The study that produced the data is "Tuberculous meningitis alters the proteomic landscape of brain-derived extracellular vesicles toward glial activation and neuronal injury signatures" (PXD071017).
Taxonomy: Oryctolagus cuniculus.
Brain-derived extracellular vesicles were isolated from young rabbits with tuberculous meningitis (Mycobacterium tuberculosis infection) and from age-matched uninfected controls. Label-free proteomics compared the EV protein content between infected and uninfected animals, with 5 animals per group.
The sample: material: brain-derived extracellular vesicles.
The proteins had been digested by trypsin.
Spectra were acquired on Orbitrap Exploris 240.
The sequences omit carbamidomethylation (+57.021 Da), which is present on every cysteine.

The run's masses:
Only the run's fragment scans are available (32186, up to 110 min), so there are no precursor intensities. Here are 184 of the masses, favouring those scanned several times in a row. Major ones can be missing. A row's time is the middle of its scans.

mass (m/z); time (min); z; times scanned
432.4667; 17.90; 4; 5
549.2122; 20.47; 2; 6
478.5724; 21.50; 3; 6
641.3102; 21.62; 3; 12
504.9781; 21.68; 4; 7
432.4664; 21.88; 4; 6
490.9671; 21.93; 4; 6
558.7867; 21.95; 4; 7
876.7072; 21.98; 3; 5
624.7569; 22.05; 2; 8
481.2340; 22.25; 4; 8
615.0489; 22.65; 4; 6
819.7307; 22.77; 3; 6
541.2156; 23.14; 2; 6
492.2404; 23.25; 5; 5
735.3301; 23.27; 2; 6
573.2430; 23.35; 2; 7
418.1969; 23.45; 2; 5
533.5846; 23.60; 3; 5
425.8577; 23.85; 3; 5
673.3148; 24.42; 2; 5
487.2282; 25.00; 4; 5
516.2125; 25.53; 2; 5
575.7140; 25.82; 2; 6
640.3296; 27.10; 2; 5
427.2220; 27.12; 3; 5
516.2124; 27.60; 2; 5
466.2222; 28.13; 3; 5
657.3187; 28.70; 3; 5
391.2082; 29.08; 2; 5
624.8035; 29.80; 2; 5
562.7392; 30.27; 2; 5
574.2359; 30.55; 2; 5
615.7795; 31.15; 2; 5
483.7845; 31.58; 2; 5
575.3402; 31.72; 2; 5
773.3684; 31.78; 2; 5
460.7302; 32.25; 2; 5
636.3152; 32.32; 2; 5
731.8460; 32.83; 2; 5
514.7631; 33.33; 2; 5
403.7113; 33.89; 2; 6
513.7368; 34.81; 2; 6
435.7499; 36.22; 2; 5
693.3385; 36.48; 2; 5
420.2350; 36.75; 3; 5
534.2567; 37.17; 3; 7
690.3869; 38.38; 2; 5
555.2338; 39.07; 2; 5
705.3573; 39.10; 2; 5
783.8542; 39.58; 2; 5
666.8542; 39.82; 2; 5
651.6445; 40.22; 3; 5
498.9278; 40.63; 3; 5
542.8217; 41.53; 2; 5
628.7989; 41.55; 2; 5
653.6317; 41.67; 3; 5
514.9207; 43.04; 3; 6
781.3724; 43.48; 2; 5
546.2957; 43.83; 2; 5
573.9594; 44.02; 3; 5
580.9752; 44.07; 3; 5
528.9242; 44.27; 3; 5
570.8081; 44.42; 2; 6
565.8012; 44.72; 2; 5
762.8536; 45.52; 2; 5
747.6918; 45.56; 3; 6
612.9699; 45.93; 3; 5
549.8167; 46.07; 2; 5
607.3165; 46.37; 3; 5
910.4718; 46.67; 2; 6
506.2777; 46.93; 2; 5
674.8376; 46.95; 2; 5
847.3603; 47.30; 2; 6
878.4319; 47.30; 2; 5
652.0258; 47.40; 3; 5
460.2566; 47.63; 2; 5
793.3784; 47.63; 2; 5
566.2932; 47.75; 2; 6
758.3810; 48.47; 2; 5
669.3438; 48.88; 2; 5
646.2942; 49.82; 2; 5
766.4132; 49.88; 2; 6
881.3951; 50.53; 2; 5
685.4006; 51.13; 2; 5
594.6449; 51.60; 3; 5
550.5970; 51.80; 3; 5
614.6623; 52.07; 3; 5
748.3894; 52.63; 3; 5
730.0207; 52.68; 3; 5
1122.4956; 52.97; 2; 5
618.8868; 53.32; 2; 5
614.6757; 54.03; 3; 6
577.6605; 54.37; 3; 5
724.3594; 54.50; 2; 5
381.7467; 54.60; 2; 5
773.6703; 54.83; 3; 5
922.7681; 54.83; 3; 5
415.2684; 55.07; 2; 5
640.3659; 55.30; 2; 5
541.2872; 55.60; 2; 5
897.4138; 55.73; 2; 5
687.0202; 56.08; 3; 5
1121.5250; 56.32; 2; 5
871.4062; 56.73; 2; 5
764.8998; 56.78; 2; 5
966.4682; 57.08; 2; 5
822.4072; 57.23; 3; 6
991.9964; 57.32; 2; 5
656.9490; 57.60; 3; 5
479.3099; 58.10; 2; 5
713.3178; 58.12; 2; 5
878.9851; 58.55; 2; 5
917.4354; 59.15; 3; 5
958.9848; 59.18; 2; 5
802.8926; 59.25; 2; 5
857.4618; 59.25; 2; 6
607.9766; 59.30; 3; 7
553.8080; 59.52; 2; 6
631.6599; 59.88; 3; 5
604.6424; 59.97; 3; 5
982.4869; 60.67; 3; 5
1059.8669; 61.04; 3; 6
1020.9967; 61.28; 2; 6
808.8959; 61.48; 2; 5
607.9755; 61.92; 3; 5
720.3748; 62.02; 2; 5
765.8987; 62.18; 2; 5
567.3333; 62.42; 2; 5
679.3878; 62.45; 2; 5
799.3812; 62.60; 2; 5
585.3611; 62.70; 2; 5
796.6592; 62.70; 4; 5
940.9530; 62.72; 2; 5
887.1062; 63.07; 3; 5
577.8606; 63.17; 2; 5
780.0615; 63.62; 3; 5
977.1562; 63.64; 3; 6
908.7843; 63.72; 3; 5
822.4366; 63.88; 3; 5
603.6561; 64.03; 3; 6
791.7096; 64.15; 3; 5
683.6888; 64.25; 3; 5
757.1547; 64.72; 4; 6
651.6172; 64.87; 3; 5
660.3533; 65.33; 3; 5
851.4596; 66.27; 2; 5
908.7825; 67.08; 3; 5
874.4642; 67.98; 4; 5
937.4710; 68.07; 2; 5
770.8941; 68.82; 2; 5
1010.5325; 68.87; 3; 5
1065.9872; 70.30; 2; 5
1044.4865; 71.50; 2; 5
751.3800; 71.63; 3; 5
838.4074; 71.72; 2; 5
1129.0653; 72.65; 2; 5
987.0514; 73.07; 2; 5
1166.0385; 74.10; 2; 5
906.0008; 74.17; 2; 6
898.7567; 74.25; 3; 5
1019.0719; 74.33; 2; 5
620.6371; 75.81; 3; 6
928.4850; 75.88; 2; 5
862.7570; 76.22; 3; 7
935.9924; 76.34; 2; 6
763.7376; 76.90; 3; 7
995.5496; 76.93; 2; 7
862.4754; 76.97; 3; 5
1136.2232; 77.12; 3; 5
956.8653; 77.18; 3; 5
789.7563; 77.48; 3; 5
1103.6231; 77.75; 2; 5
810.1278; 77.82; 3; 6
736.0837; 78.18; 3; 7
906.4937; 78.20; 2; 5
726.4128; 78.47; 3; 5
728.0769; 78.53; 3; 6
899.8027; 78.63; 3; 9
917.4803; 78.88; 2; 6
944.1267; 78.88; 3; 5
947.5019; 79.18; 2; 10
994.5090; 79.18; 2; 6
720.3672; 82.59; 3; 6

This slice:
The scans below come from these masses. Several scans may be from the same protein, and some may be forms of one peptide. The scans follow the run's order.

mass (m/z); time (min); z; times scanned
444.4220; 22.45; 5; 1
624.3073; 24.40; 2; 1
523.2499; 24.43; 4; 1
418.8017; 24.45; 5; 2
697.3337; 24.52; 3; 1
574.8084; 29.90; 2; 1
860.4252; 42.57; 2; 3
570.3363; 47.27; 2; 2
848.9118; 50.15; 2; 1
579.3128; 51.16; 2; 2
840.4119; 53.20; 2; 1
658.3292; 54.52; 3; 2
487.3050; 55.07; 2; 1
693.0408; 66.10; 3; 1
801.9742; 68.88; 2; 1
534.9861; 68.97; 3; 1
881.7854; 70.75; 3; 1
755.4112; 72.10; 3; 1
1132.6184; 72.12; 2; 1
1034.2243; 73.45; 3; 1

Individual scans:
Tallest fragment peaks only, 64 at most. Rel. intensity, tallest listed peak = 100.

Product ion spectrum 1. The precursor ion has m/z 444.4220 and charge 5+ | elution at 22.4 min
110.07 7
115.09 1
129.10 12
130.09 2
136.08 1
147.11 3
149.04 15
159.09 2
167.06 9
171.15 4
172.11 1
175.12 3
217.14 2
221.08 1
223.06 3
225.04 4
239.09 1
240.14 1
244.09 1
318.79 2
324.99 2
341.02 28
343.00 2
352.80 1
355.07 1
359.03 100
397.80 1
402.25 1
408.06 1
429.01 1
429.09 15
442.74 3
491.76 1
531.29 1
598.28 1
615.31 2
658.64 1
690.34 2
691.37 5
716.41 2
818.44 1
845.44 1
Peptide: KAAGVHDQENWHEGKENIR - probable, 90%
From: Cytosol aminopeptidase (LAP3, G1SFP0)
Annotated peaks:
m/z 110.07: imm(H)
m/z 159.09: imm(W)
m/z 175.12: y1
m/z 402.25: y3
m/z 491.76: y8 2+
m/z 531.29: y4
m/z 716.41: y6
m/z 845.44: y7

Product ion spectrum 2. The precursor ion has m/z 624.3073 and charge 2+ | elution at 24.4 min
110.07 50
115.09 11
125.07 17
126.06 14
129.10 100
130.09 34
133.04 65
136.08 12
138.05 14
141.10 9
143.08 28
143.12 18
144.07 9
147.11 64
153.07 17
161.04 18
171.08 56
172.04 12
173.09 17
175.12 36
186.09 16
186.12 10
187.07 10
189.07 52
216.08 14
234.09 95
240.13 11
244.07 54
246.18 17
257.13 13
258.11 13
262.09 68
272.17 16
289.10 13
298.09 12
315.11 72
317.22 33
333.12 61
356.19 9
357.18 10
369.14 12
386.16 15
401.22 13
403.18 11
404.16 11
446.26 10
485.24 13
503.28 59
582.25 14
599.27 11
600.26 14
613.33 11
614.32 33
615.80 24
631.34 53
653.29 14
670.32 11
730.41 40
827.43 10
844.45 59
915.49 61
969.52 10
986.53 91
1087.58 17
Peptide: CTAANVQGEAVK - confident, 99%
From: Intercellular adhesion molecule 5 (ICAM5, Q28730)
Annotated peaks:
m/z 115.09: int. AA-CO
m/z 129.10: y1-H2O
m/z 130.09: y1-NH3
m/z 133.04: a1
m/z 143.08: int. AA
m/z 147.11: y1
m/z 173.09: int. TA
m/z 186.09: int. AN
m/z 187.07: int. GE
m/z 234.09: a2
m/z 244.07: b2-H2O
m/z 246.18: y2
m/z 257.13: int. AAN
m/z 258.11: int. GEA
m/z 262.09: b2
m/z 315.11: b3-H2O
m/z 317.22: y3
m/z 333.12: b3
m/z 356.19: int. AANV
m/z 357.18: int. GEAV
m/z 386.16: int. QGEA
m/z 404.16: b4
m/z 446.26: y4
m/z 503.28: y5
m/z 613.33: y6-H2O
m/z 614.32: y6-NH3
m/z 631.34: y6
m/z 730.41: y7
m/z 827.43: y8-NH3
m/z 844.45: y8
m/z 915.49: y9
m/z 986.53: y10
m/z 1087.58: y11

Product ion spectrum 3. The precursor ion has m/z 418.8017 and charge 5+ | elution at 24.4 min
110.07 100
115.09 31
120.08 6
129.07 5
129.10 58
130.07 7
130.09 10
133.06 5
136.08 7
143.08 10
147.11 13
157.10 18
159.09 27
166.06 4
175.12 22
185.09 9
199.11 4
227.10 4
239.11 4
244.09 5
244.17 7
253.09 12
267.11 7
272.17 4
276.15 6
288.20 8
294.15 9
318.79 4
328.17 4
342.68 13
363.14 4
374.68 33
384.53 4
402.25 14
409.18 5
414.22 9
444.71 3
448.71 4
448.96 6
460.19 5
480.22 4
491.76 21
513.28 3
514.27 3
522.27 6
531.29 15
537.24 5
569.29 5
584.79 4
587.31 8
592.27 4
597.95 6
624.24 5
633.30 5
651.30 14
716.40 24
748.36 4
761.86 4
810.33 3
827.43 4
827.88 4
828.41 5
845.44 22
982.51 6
Against scan 1, the neutral mass is about 128.10 Da lighter. The peaks in common include scan 1's y1, y3, y4, y6, y7 and y8 2+.
Peptide: AAGVHDQENWHEGKENIR - confident, 99%
From: Cytosol aminopeptidase (LAP3, G1SFP0)
Annotated peaks:
m/z 110.07: imm(H)
m/z 115.09: a2
m/z 129.07: int. AG
m/z 129.10: int. GV-CO
m/z 143.08: b2
m/z 157.10: int. GV
m/z 159.09: imm(W)
m/z 175.12: y1
m/z 239.11: int. HE-CO
m/z 244.09: int. DQ
m/z 253.09: int. HD
m/z 267.11: int. HE
m/z 288.20: y2
m/z 328.17: y8 3+
m/z 402.25: y3
m/z 409.18: int. GVHD
m/z 414.22: y7-H2O 2+
m/z 480.22: int. VHDQ
m/z 491.76: y8 2+
m/z 513.28: y4-H2O
m/z 531.29: y4
m/z 584.79: y9 2+
m/z 597.95: y14 3+
m/z 716.40: y6
m/z 761.86: y12-NH3 2+
m/z 827.43: y7-H2O
m/z 827.88: y13 2+
m/z 845.44: y7
m/z 982.51: y8

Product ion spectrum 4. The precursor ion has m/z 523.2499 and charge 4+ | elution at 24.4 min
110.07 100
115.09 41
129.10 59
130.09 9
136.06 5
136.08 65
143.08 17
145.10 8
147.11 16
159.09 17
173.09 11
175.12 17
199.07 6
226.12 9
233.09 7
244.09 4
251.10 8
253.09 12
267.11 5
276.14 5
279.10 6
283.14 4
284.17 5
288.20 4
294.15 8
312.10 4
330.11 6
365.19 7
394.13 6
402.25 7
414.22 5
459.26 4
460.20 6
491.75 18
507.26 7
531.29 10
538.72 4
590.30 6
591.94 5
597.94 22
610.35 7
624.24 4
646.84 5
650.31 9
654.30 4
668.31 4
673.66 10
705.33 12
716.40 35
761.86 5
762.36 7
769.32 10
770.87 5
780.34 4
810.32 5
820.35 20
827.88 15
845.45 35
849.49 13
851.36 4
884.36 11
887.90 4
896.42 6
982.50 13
The same neutral mass as scan 3, in a different charge state and at about the same time. The peaks in common include that scan's y3, y4, y6, y7, y8, y8 2+, y13 2+ and y14 3+.
Peptide: AAGVHDQENWHEGKENIR - confident, 99%
From: Cytosol aminopeptidase (LAP3, G1SFP0)
Annotated peaks:
m/z 110.07: imm(H)
m/z 115.09: a2
m/z 143.08: b2
m/z 159.09: imm(W)
m/z 175.12: y1
m/z 244.09: int. DQ
m/z 253.09: int. HD
m/z 267.11: int. HE
m/z 288.20: y2
m/z 402.25: y3
m/z 414.22: y7-H2O 2+
m/z 491.75: y8 2+
m/z 531.29: y4
m/z 597.94: y14 3+
m/z 673.66: y17 3+
m/z 716.40: y6
m/z 761.86: y12-NH3 2+
m/z 762.36: y12-NH3 2+ isotope
m/z 827.88: y13 2+
m/z 845.45: y7
m/z 887.90: y14-NH3 2+
m/z 896.42: y14 2+
m/z 982.50: y8

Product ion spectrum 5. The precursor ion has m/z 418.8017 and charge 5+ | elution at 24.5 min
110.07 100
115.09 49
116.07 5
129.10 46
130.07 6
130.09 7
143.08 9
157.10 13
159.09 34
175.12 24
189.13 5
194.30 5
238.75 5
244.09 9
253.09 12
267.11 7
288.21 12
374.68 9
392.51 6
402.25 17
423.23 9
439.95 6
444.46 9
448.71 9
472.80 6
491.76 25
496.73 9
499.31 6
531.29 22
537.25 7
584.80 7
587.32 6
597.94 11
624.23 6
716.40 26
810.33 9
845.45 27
The same precursor as scan 3 and at about the same time. Shared peaks include that scan's y2, y3, y4, y6, y7, y8 2+, y9 2+ and y14 3+.
Peptide: AAGVHDQENWHEGKENIR - confident, 99%
From: Cytosol aminopeptidase (LAP3, G1SFP0)
Annotated peaks:
m/z 110.07: imm(H)
m/z 115.09: a2
m/z 129.10: int. GV-CO
m/z 143.08: b2
m/z 157.10: int. GV
m/z 159.09: imm(W)
m/z 175.12: y1
m/z 244.09: int. DQ
m/z 253.09: int. HD
m/z 267.11: int. HE
m/z 288.21: y2
m/z 402.25: y3
m/z 423.23: y7 2+
m/z 491.76: y8 2+
m/z 531.29: y4
m/z 584.80: y9 2+
m/z 597.94: y14 3+
m/z 716.40: y6
m/z 845.45: y7

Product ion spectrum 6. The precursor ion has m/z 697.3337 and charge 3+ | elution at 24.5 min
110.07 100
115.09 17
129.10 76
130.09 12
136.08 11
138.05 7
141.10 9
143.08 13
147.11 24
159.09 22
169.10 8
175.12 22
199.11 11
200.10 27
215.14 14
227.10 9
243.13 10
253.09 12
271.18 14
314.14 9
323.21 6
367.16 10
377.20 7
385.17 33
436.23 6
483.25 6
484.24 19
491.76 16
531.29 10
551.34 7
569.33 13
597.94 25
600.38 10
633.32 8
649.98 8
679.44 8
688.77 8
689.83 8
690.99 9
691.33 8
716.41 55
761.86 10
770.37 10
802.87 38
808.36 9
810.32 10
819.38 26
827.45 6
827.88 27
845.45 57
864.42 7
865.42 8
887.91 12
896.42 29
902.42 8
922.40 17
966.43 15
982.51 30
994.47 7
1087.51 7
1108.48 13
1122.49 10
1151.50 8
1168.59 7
Same neutral mass as scan 3, at another charge and at about the same time. The peaks in common include scan 3's b2, y1, y4, y6, y7, y8, y8 2+ and y13 2+.
Peptide: AAGVHDQENWHEGKENIR - confident, 99%
From: Cytosol aminopeptidase (LAP3, G1SFP0)
Annotated peaks:
m/z 110.07: imm(H)
m/z 115.09: a2
m/z 143.08: b2
m/z 159.09: imm(W)
m/z 175.12: y1
m/z 200.10: b3
m/z 253.09: int. HD
m/z 271.18: y2-NH3
m/z 436.23: b5
m/z 491.76: y8 2+
m/z 531.29: y4
m/z 649.98: y16 3+
m/z 691.33: p-H2O 3+
m/z 716.41: y6
m/z 761.86: y12-NH3 2+
m/z 770.37: y12 2+
m/z 808.36: b8
m/z 827.88: y13 2+
m/z 845.45: y7
m/z 896.42: y14 2+
m/z 922.40: b9
m/z 982.51: y8
m/z 1108.48: b10
m/z 1168.59: y9
Probable co-eluting peptide: LEGQM(+15.99)GEDGNSIK (2+), giving y1 147.11, b2 243.13, y6 633.32, y8 819.38, y9 966.43, y11 1151.50

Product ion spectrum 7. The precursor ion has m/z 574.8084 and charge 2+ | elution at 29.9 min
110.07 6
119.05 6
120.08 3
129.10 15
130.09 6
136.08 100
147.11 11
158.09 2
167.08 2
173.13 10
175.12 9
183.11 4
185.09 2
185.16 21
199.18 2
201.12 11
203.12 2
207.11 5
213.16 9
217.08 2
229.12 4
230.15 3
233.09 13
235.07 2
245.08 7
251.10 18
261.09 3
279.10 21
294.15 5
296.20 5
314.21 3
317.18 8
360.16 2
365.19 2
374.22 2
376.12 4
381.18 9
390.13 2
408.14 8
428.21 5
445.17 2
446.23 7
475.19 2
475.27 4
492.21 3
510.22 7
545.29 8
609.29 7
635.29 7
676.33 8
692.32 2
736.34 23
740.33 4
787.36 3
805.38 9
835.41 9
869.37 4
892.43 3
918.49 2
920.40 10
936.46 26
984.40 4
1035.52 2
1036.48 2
Peptide: LVTVTCTAGAR - confident, 99%
From: Intercellular adhesion molecule 5 (ICAM5, Q28730)
Annotated peaks:
m/z 158.09: y1-NH3
m/z 175.12: y1
m/z 185.16: a2
m/z 213.16: b2
m/z 296.20: b3-H2O
m/z 314.21: b3
m/z 360.16: y7-NH3 2+
m/z 374.22: y4
m/z 475.27: y5
m/z 635.29: y6
m/z 736.34: y7
m/z 835.41: y8
m/z 936.46: y9
m/z 1035.52: y10
Probable co-eluting peptide: YDEMVESM(+15.99)K (2+), giving y1 147.11, b2 279.10, y2 294.15, y3 381.18, b3 408.14, y4 510.22, y5 609.29, y6 740.33, y7 869.37, y8 984.40

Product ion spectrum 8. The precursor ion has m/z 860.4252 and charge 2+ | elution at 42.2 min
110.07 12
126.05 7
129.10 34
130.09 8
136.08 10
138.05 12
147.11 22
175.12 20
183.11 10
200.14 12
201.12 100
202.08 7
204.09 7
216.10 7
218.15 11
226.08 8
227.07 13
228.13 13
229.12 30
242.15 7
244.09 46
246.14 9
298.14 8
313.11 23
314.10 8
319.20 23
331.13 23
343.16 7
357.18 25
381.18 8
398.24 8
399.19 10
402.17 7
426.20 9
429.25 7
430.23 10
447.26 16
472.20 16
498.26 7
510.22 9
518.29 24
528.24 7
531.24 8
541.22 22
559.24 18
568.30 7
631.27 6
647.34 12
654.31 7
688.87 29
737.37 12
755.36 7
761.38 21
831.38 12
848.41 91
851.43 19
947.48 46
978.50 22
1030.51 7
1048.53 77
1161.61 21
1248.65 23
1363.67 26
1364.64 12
Peptide: DIQDSLTVSNEAQTAK - confident, 99%
From: F-actin-capping protein subunit alpha-2 (CAPZA2, Q09YN4)
Annotated peaks:
m/z 129.10: y1-H2O
m/z 130.09: y1-NH3
m/z 147.11: y1
m/z 200.14: y2-H2O
m/z 201.12: a2
m/z 202.08: int. SN
m/z 216.10: int. QD-CO
m/z 218.15: y2
m/z 229.12: b2
m/z 242.15: int. IQ
m/z 244.09: int. QD
m/z 313.11: int. QDS-H2O
m/z 319.20: y3
m/z 331.13: int. QDS
m/z 357.18: b3
m/z 429.25: y4-H2O
m/z 430.23: y4-NH3
m/z 447.26: y4
m/z 472.20: b4
m/z 518.29: y5
m/z 531.24: a5
m/z 541.22: b5-H2O
m/z 559.24: b5
m/z 647.34: y6
m/z 654.31: b6-H2O
m/z 737.37: y14-H2O 2+
m/z 755.36: b7-H2O
m/z 761.38: y7
m/z 831.38: y8-NH3
m/z 848.41: y8
m/z 947.48: y9
m/z 1030.51: y10-H2O
m/z 1048.53: y10
m/z 1161.61: y11
m/z 1248.65: y12
m/z 1363.67: y13

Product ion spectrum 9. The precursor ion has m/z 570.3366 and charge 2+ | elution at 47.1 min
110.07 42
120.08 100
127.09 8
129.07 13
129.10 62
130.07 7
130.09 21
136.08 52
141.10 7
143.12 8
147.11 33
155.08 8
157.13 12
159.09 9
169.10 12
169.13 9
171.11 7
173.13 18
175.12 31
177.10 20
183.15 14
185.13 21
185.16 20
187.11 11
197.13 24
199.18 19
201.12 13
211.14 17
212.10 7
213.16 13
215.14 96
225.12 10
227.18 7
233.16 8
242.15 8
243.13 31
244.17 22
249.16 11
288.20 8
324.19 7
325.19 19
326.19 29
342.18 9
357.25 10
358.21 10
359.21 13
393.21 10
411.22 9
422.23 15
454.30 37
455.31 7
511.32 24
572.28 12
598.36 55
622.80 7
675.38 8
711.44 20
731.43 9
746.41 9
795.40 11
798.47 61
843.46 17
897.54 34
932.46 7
Peptide: EIVSISGPPLK - confident, 99%
From: Cytosol aminopeptidase (LAP3, G1SFP0)
Annotated peaks:
m/z 129.10: y1-H2O
m/z 130.09: y1-NH3
m/z 147.11: y1
m/z 215.14: a2
m/z 225.12: b2-H2O
m/z 243.13: b2
m/z 324.19: b3-H2O
m/z 357.25: y3
m/z 411.22: b4-H2O
m/z 454.30: y4
m/z 511.32: y5
m/z 598.36: y6
m/z 711.44: y7
m/z 798.47: y8
m/z 897.54: y9

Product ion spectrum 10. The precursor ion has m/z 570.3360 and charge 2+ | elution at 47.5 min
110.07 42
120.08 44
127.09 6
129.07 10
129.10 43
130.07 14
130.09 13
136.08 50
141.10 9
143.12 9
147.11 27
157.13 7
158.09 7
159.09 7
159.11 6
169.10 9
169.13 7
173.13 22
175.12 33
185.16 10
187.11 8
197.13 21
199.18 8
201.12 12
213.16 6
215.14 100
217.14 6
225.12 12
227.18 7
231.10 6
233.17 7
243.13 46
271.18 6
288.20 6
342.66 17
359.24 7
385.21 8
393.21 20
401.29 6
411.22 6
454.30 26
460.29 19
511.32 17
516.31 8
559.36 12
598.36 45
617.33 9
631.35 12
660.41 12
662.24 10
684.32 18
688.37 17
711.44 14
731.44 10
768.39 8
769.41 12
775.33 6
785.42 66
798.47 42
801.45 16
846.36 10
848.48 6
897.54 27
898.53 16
Same precursor as scan 9 and at about the same time. Recurring here: that scan's b2, y1, y4, y5, y6, y7, y8 and y9.
Peptide: EIVSISGPPLK - confident, 99%
From: Cytosol aminopeptidase (LAP3, G1SFP0)
Annotated peaks:
m/z 129.10: y1-H2O
m/z 130.09: y1-NH3
m/z 147.11: y1
m/z 215.14: a2
m/z 225.12: b2-H2O
m/z 243.13: b2
m/z 411.22: b4-H2O
m/z 454.30: y4
m/z 511.32: y5
m/z 598.36: y6
m/z 711.44: y7
m/z 798.47: y8
m/z 897.54: y9

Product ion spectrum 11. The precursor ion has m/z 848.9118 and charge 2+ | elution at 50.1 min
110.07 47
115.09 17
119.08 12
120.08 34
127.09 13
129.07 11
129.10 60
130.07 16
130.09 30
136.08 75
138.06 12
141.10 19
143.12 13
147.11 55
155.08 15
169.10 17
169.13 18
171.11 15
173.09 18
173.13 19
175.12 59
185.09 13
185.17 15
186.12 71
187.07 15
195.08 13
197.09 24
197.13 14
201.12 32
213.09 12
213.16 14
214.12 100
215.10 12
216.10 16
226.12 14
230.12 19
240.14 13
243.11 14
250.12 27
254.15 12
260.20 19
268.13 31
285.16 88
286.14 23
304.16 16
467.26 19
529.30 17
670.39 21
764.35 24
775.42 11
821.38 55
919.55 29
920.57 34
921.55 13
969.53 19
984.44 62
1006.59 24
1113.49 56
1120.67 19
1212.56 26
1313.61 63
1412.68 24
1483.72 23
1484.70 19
Peptide: NVAVTVEYGPSFEER - confident, 99%
From: Intercellular adhesion molecule 5 (ICAM5, Q28730)
Annotated peaks:
m/z 120.08: imm(F)
m/z 127.09: int. GP-CO
m/z 136.08: imm(Y)
m/z 143.12: int. VA-CO
m/z 155.08: int. GP
m/z 171.11: int. VA
m/z 173.13: int. VT-CO
m/z 175.12: y1
m/z 185.09: int. PS
m/z 186.12: a2
m/z 197.09: b2-NH3
m/z 201.12: int. VT
m/z 214.12: b2
m/z 268.13: b3-NH3
m/z 285.16: b3
m/z 304.16: y2
m/z 467.26: b5-H2O
m/z 764.35: y6
m/z 821.38: y7
m/z 984.44: y8
m/z 1113.49: y9
m/z 1212.56: y10
m/z 1313.61: y11
m/z 1412.68: y12
m/z 1483.72: y13

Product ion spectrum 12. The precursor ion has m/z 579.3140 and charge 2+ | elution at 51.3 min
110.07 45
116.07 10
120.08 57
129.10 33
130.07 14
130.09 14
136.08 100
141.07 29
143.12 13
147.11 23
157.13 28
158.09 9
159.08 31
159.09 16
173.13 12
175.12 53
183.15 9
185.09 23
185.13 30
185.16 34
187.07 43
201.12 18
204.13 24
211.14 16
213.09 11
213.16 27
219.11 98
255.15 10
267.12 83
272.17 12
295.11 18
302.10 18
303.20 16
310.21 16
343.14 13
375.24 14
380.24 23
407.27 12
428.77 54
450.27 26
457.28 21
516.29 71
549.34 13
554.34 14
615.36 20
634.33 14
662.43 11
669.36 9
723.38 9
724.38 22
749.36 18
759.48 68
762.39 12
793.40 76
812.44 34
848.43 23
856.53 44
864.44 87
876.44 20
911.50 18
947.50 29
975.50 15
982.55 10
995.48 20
Peptide: ADDPPLVFVGK - confident, 99%
From: Cytosol aminopeptidase (LAP3, G1SFP0)
Annotated peaks:
m/z 120.08: imm(F)
m/z 129.10: y1-H2O
m/z 130.09: y1-NH3
m/z 147.11: y1
m/z 159.08: a2
m/z 187.07: b2
m/z 204.13: y2
m/z 302.10: b3
m/z 303.20: y3
m/z 310.21: int. PLV
m/z 380.24: y7 2+
m/z 407.27: int. PPLV
m/z 428.77: y8 2+
m/z 450.27: y4
m/z 457.28: int. PLVF
m/z 549.34: y5
m/z 554.34: int. PPLVF
m/z 662.43: y6
m/z 759.48: y7
m/z 856.53: y8

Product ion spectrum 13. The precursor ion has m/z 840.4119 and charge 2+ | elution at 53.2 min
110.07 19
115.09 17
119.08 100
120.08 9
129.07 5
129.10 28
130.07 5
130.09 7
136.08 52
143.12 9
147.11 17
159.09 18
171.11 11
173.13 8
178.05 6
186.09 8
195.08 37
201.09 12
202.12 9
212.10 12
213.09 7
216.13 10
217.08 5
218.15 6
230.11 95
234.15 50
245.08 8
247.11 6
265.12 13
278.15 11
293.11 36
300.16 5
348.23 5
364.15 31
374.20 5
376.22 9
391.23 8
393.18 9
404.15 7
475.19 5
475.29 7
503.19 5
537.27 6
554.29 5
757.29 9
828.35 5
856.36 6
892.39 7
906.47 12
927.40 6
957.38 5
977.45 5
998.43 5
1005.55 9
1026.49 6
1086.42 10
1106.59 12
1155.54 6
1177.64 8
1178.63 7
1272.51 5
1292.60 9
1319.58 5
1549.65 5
Peptide: ADMGGAATVCSAIVSAAK - probable, 90%
From: Cytosol aminopeptidase (LAP3, G1SFP0)
Annotated peaks:
m/z 129.10: y1-H2O
m/z 130.09: y1-NH3
m/z 147.11: y1
m/z 218.15: y2
m/z 376.22: y4
m/z 475.29: y5
m/z 503.19: b6
m/z 906.47: y9
m/z 1005.55: y10
m/z 1106.59: y11
m/z 1177.64: y12

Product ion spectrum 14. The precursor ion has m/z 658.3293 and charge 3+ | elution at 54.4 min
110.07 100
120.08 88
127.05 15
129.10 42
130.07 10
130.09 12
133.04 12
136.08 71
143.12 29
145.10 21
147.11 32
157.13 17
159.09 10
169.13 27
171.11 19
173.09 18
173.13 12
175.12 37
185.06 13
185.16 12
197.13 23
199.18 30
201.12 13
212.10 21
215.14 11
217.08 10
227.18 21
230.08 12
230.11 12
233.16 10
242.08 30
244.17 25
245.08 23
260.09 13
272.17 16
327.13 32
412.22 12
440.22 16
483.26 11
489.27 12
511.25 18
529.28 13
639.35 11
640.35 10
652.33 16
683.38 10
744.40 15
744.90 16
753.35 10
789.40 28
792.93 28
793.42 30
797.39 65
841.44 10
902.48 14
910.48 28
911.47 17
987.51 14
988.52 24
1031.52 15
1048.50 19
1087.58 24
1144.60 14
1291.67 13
Peptide: GSDEPPVFLEIHYTGSPK - confident, 99%
From: Cytosol aminopeptidase (LAP3, G1SFP0)
Annotated peaks:
m/z 110.07: imm(H)
m/z 120.08: imm(F)
m/z 127.05: b2-H2O
m/z 129.10: y1-H2O
m/z 130.09: y1-NH3
m/z 136.08: imm(Y)
m/z 147.11: y1
m/z 242.08: b3-H2O
m/z 244.17: y2
m/z 260.09: b3
m/z 489.27: y5
m/z 652.33: y6
m/z 683.38: int. PPVFLE
m/z 744.40: y13 2+
m/z 744.90: y13 2+ isotope
m/z 792.93: y14 2+
m/z 793.42: y14 2+ isotope
m/z 902.48: y8
m/z 1031.52: y9
m/z 1144.60: y10
m/z 1291.67: y11

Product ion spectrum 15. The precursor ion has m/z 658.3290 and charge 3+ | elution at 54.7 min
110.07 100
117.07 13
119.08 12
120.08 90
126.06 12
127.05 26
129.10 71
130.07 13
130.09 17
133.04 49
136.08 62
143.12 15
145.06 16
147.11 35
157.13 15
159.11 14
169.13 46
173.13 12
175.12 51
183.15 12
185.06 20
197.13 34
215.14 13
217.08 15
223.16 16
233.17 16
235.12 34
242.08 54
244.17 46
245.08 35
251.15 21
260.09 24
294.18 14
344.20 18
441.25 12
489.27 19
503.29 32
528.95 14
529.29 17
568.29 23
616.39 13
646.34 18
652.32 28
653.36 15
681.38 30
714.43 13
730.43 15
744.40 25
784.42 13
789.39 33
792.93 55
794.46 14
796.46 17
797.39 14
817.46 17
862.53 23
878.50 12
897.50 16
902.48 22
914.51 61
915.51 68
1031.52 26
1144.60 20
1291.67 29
Same precursor as scan 14 and at about the same time. The peaks in common include that scan's y5, y6, y8, y9, y10, y11, y13 2+ and y14 2+.
Peptide: GSDEPPVFLEIHYTGSPK - confident, 99%
From: Cytosol aminopeptidase (LAP3, G1SFP0)
Annotated peaks:
m/z 110.07: imm(H)
m/z 117.07: a2
m/z 120.08: imm(F)
m/z 127.05: b2-H2O
m/z 129.10: y1-H2O
m/z 130.09: y1-NH3
m/z 136.08: imm(Y)
m/z 145.06: b2
m/z 147.11: y1
m/z 169.13: int. PV-CO
m/z 197.13: int. PV
m/z 217.08: int. DE-CO
m/z 223.16: int. IH-CO
m/z 242.08: b3-H2O
m/z 244.17: y2
m/z 245.08: int. DE
m/z 251.15: int. IH
m/z 260.09: b3
m/z 294.18: int. PPV
m/z 344.20: int. PVF
m/z 489.27: y5
m/z 646.34: y11 2+
m/z 652.32: y6
m/z 744.40: y13 2+
m/z 789.39: y7
m/z 792.93: y14 2+
m/z 902.48: y8
m/z 1031.52: y9
m/z 1144.60: y10
m/z 1291.67: y11

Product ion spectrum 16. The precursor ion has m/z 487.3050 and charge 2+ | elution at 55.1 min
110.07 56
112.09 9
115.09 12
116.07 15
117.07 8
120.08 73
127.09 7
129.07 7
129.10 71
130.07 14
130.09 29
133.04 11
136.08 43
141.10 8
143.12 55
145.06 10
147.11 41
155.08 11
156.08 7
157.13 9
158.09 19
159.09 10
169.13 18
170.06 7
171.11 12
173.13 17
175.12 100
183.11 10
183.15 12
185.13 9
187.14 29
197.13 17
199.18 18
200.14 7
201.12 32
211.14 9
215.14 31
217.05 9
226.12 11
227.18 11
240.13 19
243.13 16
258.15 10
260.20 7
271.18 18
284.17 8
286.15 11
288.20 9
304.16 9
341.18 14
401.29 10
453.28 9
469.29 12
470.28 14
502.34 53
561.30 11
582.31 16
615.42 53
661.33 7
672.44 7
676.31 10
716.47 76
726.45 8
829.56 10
Peptide: GSLTLTLLR - confident, 99%
From: Intercellular adhesion molecule 5 (ICAM5, Q28730)
Annotated peaks:
m/z 112.09: imm(R-NH3)
m/z 117.07: a2
m/z 145.06: b2
m/z 158.09: y1-NH3
m/z 175.12: y1
m/z 240.13: b3-H2O
m/z 258.15: b3
m/z 271.18: y2-NH3
m/z 288.20: y2
m/z 341.18: b4-H2O
m/z 401.29: y3
m/z 502.34: y4
m/z 615.42: y5
m/z 716.47: y6
m/z 829.56: y7

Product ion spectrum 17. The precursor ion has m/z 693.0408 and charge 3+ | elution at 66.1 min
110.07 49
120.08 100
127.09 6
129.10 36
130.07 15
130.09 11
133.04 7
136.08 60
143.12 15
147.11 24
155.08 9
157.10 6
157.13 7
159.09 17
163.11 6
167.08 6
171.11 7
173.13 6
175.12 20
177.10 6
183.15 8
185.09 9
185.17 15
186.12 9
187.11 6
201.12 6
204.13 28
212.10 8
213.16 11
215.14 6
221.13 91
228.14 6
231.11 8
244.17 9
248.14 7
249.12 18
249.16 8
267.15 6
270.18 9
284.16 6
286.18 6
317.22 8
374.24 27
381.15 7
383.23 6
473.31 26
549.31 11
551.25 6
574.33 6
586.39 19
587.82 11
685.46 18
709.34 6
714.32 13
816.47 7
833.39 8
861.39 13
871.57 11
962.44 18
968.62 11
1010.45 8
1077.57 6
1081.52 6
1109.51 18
Peptide: TFYGLHQDFPSVVIVGLGK - confident, 99%
From: Cytosol aminopeptidase (LAP3, G1SFP0)
Annotated peaks:
m/z 110.07: imm(H)
m/z 120.08: imm(F)
m/z 129.10: y1-H2O
m/z 130.09: y1-NH3
m/z 136.08: imm(Y)
m/z 143.12: int. GL-CO
m/z 147.11: y1
m/z 157.10: int. VG
m/z 167.08: int. PS-H2O
m/z 171.11: int. GL
m/z 185.09: int. PS
m/z 185.17: int. VI-CO
m/z 186.12: y2-H2O
m/z 187.11: y2-NH3
m/z 204.13: y2
m/z 213.16: int. VI
m/z 221.13: a2
m/z 228.14: int. GLG
m/z 231.11: b2-H2O
m/z 249.12: b2
m/z 270.18: int. IVG
m/z 284.16: int. PSV
m/z 286.18: int. SVV
m/z 317.22: y3
m/z 374.24: y4
m/z 381.15: int. HQD
m/z 383.23: int. PSVV
m/z 473.31: y5
m/z 586.39: y6
m/z 685.46: y7
m/z 871.57: y9
m/z 962.44: b8
m/z 968.62: y10
m/z 1109.51: b9

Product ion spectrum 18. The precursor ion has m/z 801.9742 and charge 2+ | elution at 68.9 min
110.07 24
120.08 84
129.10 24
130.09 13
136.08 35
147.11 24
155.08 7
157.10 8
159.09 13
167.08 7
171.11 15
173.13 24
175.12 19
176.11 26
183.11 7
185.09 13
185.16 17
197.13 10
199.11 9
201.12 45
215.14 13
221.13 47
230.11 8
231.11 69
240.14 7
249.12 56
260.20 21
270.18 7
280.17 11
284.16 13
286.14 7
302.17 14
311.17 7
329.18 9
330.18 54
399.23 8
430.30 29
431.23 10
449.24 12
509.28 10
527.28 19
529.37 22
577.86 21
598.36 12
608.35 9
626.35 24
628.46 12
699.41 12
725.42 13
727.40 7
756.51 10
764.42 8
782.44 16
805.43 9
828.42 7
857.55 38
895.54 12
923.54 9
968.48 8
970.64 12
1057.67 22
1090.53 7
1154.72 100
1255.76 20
Peptide: FTVTPSITQVVGILK - confident, 99%
From: F-actin-capping protein subunit alpha-2 (CAPZA2, Q09YN4)
Annotated peaks:
m/z 120.08: imm(F)
m/z 129.10: y1-H2O
m/z 130.09: y1-NH3
m/z 147.11: y1
m/z 157.10: int. VG
m/z 167.08: int. PS-H2O
m/z 171.11: int. GI
m/z 173.13: int. TV-CO
m/z 183.11: int. TV-H2O
m/z 185.09: int. PS
m/z 197.13: int. IT-H2O
m/z 199.11: int. TP
m/z 201.12: int. TV
m/z 215.14: int. IT
m/z 221.13: a2
m/z 230.11: int. TQ
m/z 231.11: b2-H2O
m/z 249.12: b2
m/z 260.20: y2
m/z 270.18: int. VGI
m/z 284.16: int. TVT-H2O
m/z 286.14: int. TPS
m/z 302.17: int. TVT
m/z 311.17: int. TQV-H2O
m/z 329.18: int. TQV
m/z 330.18: b3-H2O
m/z 399.23: int. TVTP
m/z 430.30: y4
m/z 431.23: b4-H2O
m/z 449.24: b4
m/z 527.28: int. PSITQ
m/z 529.37: y5
m/z 577.86: y11 2+
m/z 626.35: int. PSITQV
m/z 756.51: y7
m/z 857.55: y8
m/z 970.64: y9
m/z 1057.67: y10
m/z 1154.72: y11
m/z 1255.76: y12

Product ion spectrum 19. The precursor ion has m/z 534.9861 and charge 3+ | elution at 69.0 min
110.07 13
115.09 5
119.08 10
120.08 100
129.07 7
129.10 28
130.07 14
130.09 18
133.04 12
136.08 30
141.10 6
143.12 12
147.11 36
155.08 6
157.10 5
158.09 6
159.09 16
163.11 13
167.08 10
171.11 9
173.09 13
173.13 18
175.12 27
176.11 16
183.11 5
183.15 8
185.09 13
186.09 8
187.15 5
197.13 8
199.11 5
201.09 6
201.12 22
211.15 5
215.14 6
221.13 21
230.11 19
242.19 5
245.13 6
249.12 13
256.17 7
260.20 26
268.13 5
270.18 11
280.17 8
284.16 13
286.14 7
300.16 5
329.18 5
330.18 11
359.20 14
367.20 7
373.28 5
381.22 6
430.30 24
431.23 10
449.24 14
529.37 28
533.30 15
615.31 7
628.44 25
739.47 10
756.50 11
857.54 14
The same neutral mass as scan 18, at another charge and at about the same time. The peaks in common include scan 18's b2, b4, y1, y2, y4, y5, y7 and y8.
Peptide: FTVTPSITQVVGILK - confident, 99%
From: F-actin-capping protein subunit alpha-2 (CAPZA2, Q09YN4)
Annotated peaks:
m/z 120.08: imm(F)
m/z 129.10: y1-H2O
m/z 130.09: y1-NH3
m/z 143.12: int. GI-CO
m/z 147.11: y1
m/z 157.10: int. VG
m/z 167.08: int. PS-H2O
m/z 171.11: int. GI
m/z 173.13: int. TV-CO
m/z 183.11: int. TV-H2O
m/z 185.09: int. PS
m/z 187.15: y3 2+
m/z 197.13: int. IT-H2O
m/z 199.11: int. TP
m/z 201.12: int. TV
m/z 215.14: int. IT
m/z 221.13: a2
m/z 230.11: int. TQ
m/z 242.19: y2-H2O
m/z 249.12: b2
m/z 256.17: int. VVG
m/z 260.20: y2
m/z 268.13: int. TPS-H2O
m/z 270.18: int. VGI
m/z 286.14: int. TPS
m/z 329.18: int. TQV
m/z 330.18: b3-H2O
m/z 373.28: y3
m/z 430.30: y4
m/z 431.23: b4-H2O
m/z 449.24: b4
m/z 529.37: y5
m/z 615.31: b6-H2O
m/z 628.44: y6
m/z 739.47: y7-NH3
m/z 756.50: y7
m/z 857.54: y8

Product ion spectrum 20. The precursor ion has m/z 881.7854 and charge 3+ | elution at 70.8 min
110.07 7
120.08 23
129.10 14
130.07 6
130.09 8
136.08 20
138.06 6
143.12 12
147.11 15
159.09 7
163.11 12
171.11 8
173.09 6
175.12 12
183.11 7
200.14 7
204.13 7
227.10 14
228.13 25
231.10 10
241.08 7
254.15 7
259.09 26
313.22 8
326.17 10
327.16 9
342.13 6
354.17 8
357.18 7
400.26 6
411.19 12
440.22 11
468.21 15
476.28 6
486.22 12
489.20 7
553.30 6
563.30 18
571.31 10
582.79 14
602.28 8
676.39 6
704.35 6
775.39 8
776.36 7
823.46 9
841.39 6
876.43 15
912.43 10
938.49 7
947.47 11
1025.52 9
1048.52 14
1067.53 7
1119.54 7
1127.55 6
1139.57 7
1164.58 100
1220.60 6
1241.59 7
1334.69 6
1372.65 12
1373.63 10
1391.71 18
Peptide: LNPEVTLEGDAIVATATATAEEEGIK at M+1 - probable, 90%
From: Intercellular adhesion molecule 5 (ICAM5, Q28730)
Annotated peaks:
m/z 129.10: y1-H2O
m/z 130.09: y1-NH3
m/z 147.11: y1
m/z 200.14: a2
m/z 228.13: b2
m/z 326.17: int. PEV
m/z 357.18: int. GDAI
m/z 440.22: int. NPEV
m/z 553.30: b5
m/z 704.35: y6
m/z 775.39: y7
m/z 876.43: y8
m/z 947.47: y9
m/z 1048.52: y10
m/z 1139.57: b11
m/z 1220.60: y12
m/z 1334.69: b13-NH3

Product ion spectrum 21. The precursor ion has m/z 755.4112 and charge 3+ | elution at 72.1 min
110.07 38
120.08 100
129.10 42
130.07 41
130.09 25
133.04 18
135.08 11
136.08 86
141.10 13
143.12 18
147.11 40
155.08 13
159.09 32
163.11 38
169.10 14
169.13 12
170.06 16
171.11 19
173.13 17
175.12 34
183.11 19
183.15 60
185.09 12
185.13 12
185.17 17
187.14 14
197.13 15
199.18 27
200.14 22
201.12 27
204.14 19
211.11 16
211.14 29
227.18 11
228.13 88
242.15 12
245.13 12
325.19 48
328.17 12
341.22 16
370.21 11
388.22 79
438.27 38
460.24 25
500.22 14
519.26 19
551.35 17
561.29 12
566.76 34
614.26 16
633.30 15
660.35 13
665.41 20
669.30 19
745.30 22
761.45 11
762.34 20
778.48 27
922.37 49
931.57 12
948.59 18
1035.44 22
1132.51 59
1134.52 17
Peptide: LNLPINLIGLAPLCENMPSGK - confident, 99%
From: Cytosol aminopeptidase (LAP3, G1SFP0)
Annotated peaks:
m/z 129.10: y1-H2O
m/z 130.09: y1-NH3
m/z 133.04: imm(C(cam))
m/z 147.11: y1
m/z 200.14: a2
m/z 204.14: y2
m/z 211.11: b2-NH3
m/z 228.13: b2
m/z 242.15: int. GLA
m/z 325.19: int. NLP
m/z 341.22: b3
m/z 370.21: y4-H2O
m/z 388.22: y4
m/z 438.27: b4
m/z 500.22: int. PLCE
m/z 519.26: y5
m/z 551.35: b5
m/z 566.76: y10 2+
m/z 614.26: int. PLCEN
m/z 633.30: y6
m/z 665.41: b6
m/z 761.45: b7-NH3
m/z 762.34: y7
m/z 778.48: b7
m/z 922.37: y8
m/z 931.57: b9-NH3
m/z 948.59: b9
m/z 1035.44: y9
m/z 1132.51: y10

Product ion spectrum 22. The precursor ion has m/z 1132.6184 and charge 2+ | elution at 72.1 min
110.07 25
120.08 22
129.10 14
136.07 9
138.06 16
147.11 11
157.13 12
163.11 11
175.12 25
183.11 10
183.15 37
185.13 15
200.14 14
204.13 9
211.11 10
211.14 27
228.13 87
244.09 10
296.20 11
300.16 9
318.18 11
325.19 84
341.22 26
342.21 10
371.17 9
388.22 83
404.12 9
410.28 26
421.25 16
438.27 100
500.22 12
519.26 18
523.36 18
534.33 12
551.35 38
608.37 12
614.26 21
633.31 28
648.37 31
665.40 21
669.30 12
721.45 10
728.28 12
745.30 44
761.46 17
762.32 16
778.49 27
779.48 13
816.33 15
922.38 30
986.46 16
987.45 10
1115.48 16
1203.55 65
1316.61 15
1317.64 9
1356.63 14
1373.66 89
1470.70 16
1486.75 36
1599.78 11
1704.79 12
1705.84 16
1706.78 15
The same neutral mass as scan 21, at another charge and at about the same time. Shared peaks include that scan's b6, b7, y1, y2, y4, y5, y6 and y8.
Peptide: LNLPINLIGLAPLCENMPSGK - probable, 90%
From: Cytosol aminopeptidase (LAP3, G1SFP0)
Annotated peaks:
m/z 129.10: y1-H2O
m/z 147.11: y1
m/z 157.13: int. LA-CO
m/z 183.15: int. LP-CO
m/z 185.13: int. LA
m/z 200.14: a2
m/z 204.13: y2
m/z 211.11: b2-NH3
m/z 211.14: int. LP
m/z 228.13: b2
m/z 244.09: int. EN
m/z 325.19: int. NLP
m/z 341.22: b3
m/z 371.17: int. PLC
m/z 388.22: y4
m/z 404.12: int. CEN
m/z 410.28: a4
m/z 421.25: b4-NH3
m/z 438.27: b4
m/z 500.22: int. PLCE
m/z 519.26: y5
m/z 523.36: a5
m/z 534.33: b5-NH3
m/z 551.35: b5
m/z 614.26: int. PLCEN
m/z 633.31: y6
m/z 648.37: b6-NH3
m/z 665.40: b6
m/z 745.30: y7-NH3
m/z 761.46: b7-NH3
m/z 778.49: b7
m/z 922.38: y8
m/z 1115.48: y10-NH3
m/z 1203.55: y11
m/z 1316.61: y12
m/z 1356.63: y13-NH3
m/z 1373.66: y13
m/z 1486.75: y14

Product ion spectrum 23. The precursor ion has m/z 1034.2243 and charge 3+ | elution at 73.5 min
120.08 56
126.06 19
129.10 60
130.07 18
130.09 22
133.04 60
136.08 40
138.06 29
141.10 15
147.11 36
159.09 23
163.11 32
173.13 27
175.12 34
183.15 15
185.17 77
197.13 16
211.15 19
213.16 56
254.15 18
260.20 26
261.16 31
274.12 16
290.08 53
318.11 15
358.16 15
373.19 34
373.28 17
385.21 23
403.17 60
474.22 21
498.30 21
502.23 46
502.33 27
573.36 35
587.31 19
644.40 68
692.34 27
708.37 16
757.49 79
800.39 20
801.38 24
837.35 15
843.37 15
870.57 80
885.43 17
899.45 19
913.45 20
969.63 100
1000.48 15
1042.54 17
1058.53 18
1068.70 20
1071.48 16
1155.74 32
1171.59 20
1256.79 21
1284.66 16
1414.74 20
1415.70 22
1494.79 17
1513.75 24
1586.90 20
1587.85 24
Peptide: no peptide assigned
Some peaks fit a peptide that may have been co-isolated: VLCELADLQDKEVGDGTTSVVIIAAELLK (3+), giving y1 147.11, b2 213.16, y2 260.20, b3 373.19, y3 373.28, b4 502.23, y4 502.33, y5 573.36, y6 644.40, b7 801.38, y8 870.57, y9 969.63, y10 1068.70, y11 1155.74, y12 1256.79, b13 1513.75, y16 1586.90

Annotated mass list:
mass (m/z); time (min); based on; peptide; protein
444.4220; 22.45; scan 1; KAAGVHDQENWHEGKENIR; LAP3
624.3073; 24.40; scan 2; CTAANVQGEAVK; ICAM5
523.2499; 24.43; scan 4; AAGVHDQENWHEGKENIR; LAP3
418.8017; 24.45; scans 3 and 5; AAGVHDQENWHEGKENIR; LAP3
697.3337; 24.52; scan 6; AAGVHDQENWHEGKENIR; LAP3
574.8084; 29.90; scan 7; LVTVTCTAGAR; ICAM5
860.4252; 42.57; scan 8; DIQDSLTVSNEAQTAK; CAPZA2
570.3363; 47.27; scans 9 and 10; EIVSISGPPLK; LAP3
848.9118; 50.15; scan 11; NVAVTVEYGPSFEER; ICAM5
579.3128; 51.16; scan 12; ADDPPLVFVGK; LAP3
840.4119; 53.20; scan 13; ADMGGAATVCSAIVSAAK; LAP3
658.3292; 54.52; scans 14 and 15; GSDEPPVFLEIHYTGSPK; LAP3
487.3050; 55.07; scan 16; GSLTLTLLR; ICAM5
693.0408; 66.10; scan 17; TFYGLHQDFPSVVIVGLGK; LAP3
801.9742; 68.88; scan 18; FTVTPSITQVVGILK; CAPZA2
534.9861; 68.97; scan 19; FTVTPSITQVVGILK; CAPZA2
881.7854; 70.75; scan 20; LNPEVTLEGDAIVATATATAEEEGIK at M+1; ICAM5
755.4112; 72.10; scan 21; LNLPINLIGLAPLCENMPSGK; LAP3
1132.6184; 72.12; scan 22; LNLPINLIGLAPLCENMPSGK; LAP3
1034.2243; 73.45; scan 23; not assigned; -

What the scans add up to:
- Scans 1, 3, 4, 5, 6, 9, 10, 12, 13, 14, 15, 17, 21 and 22: 8 peptides of Cytosol aminopeptidase (LAP3, G1SFP0). These scans cover residues 69-79, 85-122, 254-282 and 304-342 of its 519 residues.
- Scans 2, 7, 11, 16 and 20: 5 peptides of Intercellular adhesion molecule 5 (ICAM5, Q28730). These scans cover residues 148-156, 268-293, 334-344, 465-476 and 557-571 of its 912 residues.
- Scans 8, 18 and 19: 2 peptides of F-actin-capping protein subunit alpha-2 (CAPZA2, Q09YN4). These scans cover residues 179-193 and 211-226 of its 286 residues.